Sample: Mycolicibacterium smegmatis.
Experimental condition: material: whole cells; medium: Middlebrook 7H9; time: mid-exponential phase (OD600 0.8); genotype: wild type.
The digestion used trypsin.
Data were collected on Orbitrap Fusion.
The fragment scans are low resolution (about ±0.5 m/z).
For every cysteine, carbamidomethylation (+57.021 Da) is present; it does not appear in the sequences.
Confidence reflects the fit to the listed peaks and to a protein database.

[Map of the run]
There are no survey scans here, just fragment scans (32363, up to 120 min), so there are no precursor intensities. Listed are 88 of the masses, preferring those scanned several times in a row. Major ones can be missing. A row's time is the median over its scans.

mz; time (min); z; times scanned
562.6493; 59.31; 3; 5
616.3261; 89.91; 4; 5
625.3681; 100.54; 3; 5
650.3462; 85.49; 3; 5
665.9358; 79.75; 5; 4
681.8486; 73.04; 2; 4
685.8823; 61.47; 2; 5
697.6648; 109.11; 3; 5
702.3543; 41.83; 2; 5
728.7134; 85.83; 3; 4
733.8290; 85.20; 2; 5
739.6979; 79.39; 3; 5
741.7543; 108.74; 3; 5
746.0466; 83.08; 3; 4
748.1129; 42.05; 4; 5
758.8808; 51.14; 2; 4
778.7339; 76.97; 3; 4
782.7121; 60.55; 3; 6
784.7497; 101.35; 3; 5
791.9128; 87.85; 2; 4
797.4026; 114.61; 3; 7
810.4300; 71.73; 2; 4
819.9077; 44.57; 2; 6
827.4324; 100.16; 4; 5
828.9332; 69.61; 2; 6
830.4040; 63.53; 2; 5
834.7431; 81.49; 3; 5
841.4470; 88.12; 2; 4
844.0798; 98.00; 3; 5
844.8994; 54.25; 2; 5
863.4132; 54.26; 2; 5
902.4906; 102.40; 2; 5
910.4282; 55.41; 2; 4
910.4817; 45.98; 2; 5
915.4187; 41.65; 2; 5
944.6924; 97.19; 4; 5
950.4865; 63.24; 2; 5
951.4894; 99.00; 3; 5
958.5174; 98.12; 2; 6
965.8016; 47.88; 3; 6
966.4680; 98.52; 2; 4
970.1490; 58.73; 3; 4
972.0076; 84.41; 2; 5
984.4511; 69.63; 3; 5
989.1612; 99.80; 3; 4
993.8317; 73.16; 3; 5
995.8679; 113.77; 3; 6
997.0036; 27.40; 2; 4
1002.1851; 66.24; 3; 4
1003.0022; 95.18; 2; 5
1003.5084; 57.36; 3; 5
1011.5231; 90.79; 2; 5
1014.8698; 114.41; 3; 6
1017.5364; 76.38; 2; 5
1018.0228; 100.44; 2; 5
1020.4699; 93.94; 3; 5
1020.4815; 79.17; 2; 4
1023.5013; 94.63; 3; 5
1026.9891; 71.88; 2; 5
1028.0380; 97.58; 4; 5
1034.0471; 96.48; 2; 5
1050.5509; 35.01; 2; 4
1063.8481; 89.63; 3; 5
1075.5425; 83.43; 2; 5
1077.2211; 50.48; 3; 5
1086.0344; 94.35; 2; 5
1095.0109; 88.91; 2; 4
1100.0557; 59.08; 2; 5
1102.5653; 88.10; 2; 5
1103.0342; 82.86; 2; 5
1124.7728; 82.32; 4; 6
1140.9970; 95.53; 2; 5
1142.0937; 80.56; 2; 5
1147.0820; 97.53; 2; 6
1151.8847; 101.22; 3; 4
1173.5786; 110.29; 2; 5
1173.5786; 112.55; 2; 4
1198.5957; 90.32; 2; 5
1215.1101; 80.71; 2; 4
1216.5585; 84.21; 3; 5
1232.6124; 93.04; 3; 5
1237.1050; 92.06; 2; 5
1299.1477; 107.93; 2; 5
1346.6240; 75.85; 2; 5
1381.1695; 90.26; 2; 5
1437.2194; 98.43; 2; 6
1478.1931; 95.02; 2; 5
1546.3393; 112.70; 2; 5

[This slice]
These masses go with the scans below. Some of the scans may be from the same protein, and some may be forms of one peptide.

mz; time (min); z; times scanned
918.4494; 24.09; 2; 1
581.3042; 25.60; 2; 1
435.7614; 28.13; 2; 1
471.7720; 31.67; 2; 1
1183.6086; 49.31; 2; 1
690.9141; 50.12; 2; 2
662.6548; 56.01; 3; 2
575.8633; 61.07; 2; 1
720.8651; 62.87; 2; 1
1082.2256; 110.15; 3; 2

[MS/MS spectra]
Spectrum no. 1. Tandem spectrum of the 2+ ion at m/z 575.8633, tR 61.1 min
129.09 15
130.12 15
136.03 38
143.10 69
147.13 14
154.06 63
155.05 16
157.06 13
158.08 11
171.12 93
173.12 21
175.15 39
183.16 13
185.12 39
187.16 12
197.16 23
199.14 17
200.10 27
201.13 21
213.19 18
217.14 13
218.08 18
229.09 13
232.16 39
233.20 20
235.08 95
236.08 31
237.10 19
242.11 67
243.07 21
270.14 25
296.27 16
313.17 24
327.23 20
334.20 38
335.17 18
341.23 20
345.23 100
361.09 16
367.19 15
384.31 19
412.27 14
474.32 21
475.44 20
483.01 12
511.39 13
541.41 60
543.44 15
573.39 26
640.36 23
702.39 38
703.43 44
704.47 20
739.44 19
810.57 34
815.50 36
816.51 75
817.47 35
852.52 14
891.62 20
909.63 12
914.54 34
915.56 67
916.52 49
Ions assigned:
345.23  y3
171.12  b2
143.10  a2
242.11  b3
541.41  y5
810.57  y8
313.17  a4
640.36  y6
327.23  y3-H2O
341.23  b4
891.62  y9-H2O
739.44  y7
384.31  a5
130.12  y1-NH3
129.09  y1-H2O
412.27  b5
147.13  y1
511.39  b6
909.63  y9
Leading candidate: GLAVAVVPVPTK
Certainty: high

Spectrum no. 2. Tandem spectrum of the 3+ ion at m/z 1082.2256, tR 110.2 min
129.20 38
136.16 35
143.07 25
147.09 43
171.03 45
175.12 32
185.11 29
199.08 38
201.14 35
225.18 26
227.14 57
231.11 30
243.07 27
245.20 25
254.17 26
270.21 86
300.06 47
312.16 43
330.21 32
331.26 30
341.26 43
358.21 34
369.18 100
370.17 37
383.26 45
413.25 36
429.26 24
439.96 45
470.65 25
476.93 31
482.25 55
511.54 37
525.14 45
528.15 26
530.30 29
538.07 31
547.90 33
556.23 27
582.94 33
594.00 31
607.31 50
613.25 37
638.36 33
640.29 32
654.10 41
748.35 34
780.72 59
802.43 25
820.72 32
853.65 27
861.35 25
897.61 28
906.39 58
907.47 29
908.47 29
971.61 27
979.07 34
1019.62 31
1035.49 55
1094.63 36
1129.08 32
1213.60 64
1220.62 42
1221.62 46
Ions assigned:
369.18  b4
270.21  b3
906.39  y8
482.25  b5
1035.49  y9
171.03  b2
147.09  y1
1220.62  y11
1094.63  b12
136.16  imm. Y
185.11  b4²⁺
907.47  y8 13C
243.07  y2-NH3
143.07  a2
Leading candidate: AVVVIGADGNVVYSELVPEIGQEPDYEAALK
Certainty: fairly high

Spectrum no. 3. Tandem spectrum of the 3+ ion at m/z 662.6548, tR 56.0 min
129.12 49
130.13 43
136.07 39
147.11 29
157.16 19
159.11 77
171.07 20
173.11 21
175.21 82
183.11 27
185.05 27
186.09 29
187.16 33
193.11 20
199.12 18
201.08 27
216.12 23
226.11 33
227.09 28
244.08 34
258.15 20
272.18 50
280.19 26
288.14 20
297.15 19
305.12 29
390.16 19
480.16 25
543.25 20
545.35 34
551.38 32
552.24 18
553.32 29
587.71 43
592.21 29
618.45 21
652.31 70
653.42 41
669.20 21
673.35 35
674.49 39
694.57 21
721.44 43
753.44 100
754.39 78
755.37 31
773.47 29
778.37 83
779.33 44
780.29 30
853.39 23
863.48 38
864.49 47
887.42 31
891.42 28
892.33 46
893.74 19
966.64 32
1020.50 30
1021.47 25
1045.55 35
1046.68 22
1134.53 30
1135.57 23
Ions assigned:
753.44  y7
778.37  b7
175.21  y1
652.31  y6
129.12  a1
779.33  b7 13C
721.44  b6
551.38  y5
966.64  y9
1020.50  b9
1134.53  b10
592.21  b5
891.42  b8
1135.57  b10 13C
157.16  y1-H2O
Leading candidate: RFCGAEGIENVTTASAFR
Certainty: high

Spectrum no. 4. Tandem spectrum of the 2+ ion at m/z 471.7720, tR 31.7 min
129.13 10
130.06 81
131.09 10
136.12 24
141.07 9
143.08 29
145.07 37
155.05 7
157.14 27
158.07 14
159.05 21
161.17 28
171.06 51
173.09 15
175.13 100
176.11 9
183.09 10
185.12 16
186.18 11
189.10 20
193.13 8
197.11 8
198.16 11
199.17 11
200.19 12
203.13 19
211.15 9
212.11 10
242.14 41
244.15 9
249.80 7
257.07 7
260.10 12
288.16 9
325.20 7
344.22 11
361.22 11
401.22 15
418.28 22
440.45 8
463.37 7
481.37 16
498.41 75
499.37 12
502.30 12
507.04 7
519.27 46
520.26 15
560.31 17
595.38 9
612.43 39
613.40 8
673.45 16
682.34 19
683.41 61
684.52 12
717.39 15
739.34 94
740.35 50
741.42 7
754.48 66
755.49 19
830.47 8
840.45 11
Ions assigned:
175.13  y1
498.41  y4
754.48  y7
683.41  y6
171.06  b2-H2O
242.14  b3-H2O
612.43  y5
161.17  a2
157.14  y1-H2O
189.10  b2
755.49  y7 13C
481.37  y4-NH3
401.22  y3
684.52  y6 13C
260.10  b3
499.37  y4 13C
288.16  y2
595.38  y5-NH3
613.40  y5 13C
249.80  y4²⁺
Leading candidate: STAANPLIR
Certainty: high

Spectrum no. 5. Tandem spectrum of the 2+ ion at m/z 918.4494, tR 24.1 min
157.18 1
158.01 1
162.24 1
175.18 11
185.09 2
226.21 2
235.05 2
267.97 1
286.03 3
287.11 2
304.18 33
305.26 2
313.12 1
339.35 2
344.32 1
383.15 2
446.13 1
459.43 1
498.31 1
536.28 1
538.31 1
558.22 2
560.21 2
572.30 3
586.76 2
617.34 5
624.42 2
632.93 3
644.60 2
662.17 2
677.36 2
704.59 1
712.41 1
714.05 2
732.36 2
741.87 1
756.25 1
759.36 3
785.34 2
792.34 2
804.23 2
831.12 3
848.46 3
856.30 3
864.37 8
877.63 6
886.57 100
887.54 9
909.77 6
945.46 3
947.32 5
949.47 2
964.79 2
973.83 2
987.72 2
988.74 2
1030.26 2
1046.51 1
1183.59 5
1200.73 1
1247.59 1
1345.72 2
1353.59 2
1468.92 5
Ions assigned:
304.18  y2
175.18  y1
572.30  b7
632.93  y11²⁺
Leading candidate: LATAAGSPSTAM[Oxidation]SVRDER
Certainty: fairly high

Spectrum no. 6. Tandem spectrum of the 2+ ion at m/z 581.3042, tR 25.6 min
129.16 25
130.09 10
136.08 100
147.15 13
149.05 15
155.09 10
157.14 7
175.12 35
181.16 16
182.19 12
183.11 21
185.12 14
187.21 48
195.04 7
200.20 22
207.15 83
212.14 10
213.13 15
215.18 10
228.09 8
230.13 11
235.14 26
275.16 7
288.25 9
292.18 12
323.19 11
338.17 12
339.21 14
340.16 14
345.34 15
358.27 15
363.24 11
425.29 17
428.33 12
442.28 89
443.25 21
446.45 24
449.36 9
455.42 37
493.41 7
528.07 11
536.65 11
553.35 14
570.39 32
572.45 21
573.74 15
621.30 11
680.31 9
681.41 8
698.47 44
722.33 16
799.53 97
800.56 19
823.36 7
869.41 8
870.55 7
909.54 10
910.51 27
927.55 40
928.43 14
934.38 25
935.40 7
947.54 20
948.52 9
Ions assigned:
136.08  imm. Y
799.53  y7
442.28  y4
207.15  a2
698.47  y6
927.55  y8
455.42  y8-H2O²⁺
175.12  y1
570.39  y5
910.51  y8-NH3
235.14  b2
443.25  y4 13C
572.45  parent-H2O²⁺
800.56  y7 13C
425.29  y4-NH3
345.34  y3
553.35  y5-NH3
928.43  y8 13C
363.24  b3
909.54  y8-H2O
288.25  y2
157.14  y1-H2O
Leading candidate: AYQTQQPGLR
Certainty: high

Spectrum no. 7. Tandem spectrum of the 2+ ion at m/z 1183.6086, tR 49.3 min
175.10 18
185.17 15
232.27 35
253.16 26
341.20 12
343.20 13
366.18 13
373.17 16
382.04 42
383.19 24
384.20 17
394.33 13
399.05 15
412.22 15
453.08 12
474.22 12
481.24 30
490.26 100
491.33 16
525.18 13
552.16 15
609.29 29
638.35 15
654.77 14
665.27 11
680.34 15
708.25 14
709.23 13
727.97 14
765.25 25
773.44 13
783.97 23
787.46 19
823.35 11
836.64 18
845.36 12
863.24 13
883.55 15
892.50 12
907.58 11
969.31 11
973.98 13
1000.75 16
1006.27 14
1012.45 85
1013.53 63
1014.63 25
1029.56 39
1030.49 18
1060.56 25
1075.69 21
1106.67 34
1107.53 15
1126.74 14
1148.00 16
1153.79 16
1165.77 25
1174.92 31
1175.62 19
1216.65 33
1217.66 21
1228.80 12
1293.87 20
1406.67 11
Ions assigned:
490.26  y4
382.04  b3
1216.65  y12
1174.92  parent-H2O²⁺
481.24  b4
609.29  b6
253.16  b2
765.25  b8
1217.66  y12 13C
175.10  y1
491.33  y4 13C
552.16  b5
680.34  a7
708.25  b7
907.58  y9
Leading candidate: DHEVAGVGVTGKPVIAGSSDPAFR
Certainty: high

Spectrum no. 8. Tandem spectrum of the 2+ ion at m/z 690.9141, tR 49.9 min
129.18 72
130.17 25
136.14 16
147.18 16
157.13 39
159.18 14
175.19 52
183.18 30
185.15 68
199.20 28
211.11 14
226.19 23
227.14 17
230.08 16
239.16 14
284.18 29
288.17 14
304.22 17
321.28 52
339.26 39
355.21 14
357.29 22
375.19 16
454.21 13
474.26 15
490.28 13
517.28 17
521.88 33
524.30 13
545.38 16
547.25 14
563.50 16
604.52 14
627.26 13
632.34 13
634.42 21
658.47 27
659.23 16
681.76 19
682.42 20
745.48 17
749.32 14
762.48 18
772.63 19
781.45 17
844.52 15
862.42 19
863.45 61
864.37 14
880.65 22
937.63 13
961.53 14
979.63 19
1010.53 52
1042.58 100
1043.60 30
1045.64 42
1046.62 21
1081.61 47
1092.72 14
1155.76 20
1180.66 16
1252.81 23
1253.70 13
Ions assigned:
1042.58  y10
175.19  y1
321.28  b3-H2O
339.26  b3
157.13  y1-H2O
521.88  y10²⁺
1043.60  y10 13C
226.19  b2
1252.81  y12
1155.76  y11
517.28  y5
745.48  y7
844.52  y8
288.17  y2
1253.70  y12 13C
632.34  y6
Leading candidate: KPLPTVIDASALR
Certainty: high

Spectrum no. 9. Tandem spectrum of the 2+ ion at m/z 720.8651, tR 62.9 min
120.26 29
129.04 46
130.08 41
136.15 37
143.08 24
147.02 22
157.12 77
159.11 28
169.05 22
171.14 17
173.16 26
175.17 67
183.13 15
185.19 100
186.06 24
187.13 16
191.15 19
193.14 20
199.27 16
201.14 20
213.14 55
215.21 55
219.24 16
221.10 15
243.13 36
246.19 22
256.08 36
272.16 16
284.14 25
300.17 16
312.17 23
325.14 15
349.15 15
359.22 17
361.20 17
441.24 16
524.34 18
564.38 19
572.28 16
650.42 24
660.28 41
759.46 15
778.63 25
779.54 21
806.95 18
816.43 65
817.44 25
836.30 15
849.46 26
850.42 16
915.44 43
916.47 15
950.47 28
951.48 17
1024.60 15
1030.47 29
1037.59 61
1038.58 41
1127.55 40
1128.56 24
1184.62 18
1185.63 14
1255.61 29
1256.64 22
Ions assigned:
157.12  y1-H2O
175.17  y1
816.43  y7
215.21  a2
915.44  y8
660.28  y5
1127.55  y10
243.13  b2
1030.47  y9
159.11  imm. W
817.44  y7 13C
1128.56  y10 13C
564.38  y10²⁺
361.20  y2
572.28  y4-NH3
759.46  y6
916.47  y8 13C
Leading candidate: ELAPDVGVANNWR
Certainty: high

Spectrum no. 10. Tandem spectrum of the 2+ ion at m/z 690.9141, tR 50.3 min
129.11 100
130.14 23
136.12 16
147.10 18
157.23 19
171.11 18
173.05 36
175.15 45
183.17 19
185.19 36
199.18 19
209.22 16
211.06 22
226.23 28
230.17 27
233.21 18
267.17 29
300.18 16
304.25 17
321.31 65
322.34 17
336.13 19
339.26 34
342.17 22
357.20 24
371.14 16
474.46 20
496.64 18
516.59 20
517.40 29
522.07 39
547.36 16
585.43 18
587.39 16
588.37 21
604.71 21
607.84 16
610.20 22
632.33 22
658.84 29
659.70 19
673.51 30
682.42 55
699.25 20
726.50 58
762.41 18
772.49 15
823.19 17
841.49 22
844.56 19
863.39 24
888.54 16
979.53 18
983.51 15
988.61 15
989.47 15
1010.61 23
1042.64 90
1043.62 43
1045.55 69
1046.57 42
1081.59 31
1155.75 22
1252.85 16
The same precursor as scan 8 and at about the same time. Shared peaks include that scan's y1, y5, y6, y8, y10, y10²⁺, y11 and y12.
Ions assigned:
1042.64  y10
321.31  b3-H2O
175.15  y1
1043.62  y10 13C
522.07  y10²⁺
339.26  b3
517.40  y5
226.23  b2
632.33  y6
1155.75  y11
157.23  y1-H2O
844.56  y8
1252.85  y12
209.22  b2-NH3
547.36  b11²⁺
Leading candidate: KPLPTVIDASALR
Certainty: high

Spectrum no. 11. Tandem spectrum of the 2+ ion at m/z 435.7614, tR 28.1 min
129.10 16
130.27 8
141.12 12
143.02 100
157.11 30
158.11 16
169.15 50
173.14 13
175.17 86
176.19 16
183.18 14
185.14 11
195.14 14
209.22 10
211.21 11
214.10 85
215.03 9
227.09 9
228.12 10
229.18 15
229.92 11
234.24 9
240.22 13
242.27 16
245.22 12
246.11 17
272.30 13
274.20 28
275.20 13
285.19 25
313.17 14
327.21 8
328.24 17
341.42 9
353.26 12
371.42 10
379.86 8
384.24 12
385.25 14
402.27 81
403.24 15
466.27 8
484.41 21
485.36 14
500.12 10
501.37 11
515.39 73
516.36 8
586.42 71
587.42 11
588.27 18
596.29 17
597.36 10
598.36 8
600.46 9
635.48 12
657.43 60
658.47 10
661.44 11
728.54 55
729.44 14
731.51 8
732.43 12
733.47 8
Ions assigned:
143.02  b2
175.17  y1
214.10  b3
402.27  y4
515.39  y5
586.42  y6
657.43  y7
728.54  y8
157.11  y1-H2O
285.19  b4
328.24  y3-NH3 or a5
246.11  y2
403.24  y4 13C
229.18  y2-NH3
385.25  y4-NH3
729.44  y8 13C
384.24  y4-H2O
587.42  y6 13C
658.47  y7 13C
228.12  y2-H2O
327.21  y3-H2O
516.36  y5 13C
Leading candidate: AAAAALGVAR
Certainty: high

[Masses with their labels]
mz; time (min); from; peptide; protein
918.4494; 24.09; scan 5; LATAAGSPSTAM[Oxidation]SVRDER; iunH
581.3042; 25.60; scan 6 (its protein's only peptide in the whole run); AYQTQQPGLR; Transcriptional regulator (A0R418) (rests on one peptide)
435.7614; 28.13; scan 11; AAAAALGVAR; Cys-tRNA(Pro)/Cys-tRNA(Cys) deacylase (I7F9V3)
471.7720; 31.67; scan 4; STAANPLIR; iunH
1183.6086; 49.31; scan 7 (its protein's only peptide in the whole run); DHEVAGVGVTGKPVIAGSSDPAFR; OsmC-like protein (A0QPX5) (rests on one peptide)
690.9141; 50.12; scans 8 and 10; KPLPTVIDASALR; Cys-tRNA(Pro)/Cys-tRNA(Cys) deacylase (I7F9V3)
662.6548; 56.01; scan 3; RFCGAEGIENVTTASAFR; tpx
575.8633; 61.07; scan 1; GLAVAVVPVPTK; Cys-tRNA(Pro)/Cys-tRNA(Cys) deacylase (I7F9V3)
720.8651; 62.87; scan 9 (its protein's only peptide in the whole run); ELAPDVGVANNWR; Methionyl-tRNA formyltransferase (I7F4C8) (rests on one peptide)
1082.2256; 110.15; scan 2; AVVVIGADGNVVYSELVPEIGQEPDYEAALK; tpx

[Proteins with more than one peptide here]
- Scans 1, 8, 10 and 11: 3 peptides of Cys-tRNA(Pro)/Cys-tRNA(Cys) deacylase (MSMEI_1873, I7F9V3). These scans cover residues 84-95, 100-109 and 136-148 of its 185 residues.
- Scans 2 and 3: 2 peptides of Thiol peroxidase (tpx, A0QXZ5). These scans cover residues 91-108 and 131-161 of its 164 residues.
- Scans 4 and 5: 2 peptides of Inosine-uridine nucleoside hydrolase, IunH (iunH, I7FYH7). These scans cover residues 221-238 and 242-250 of its 353 residues.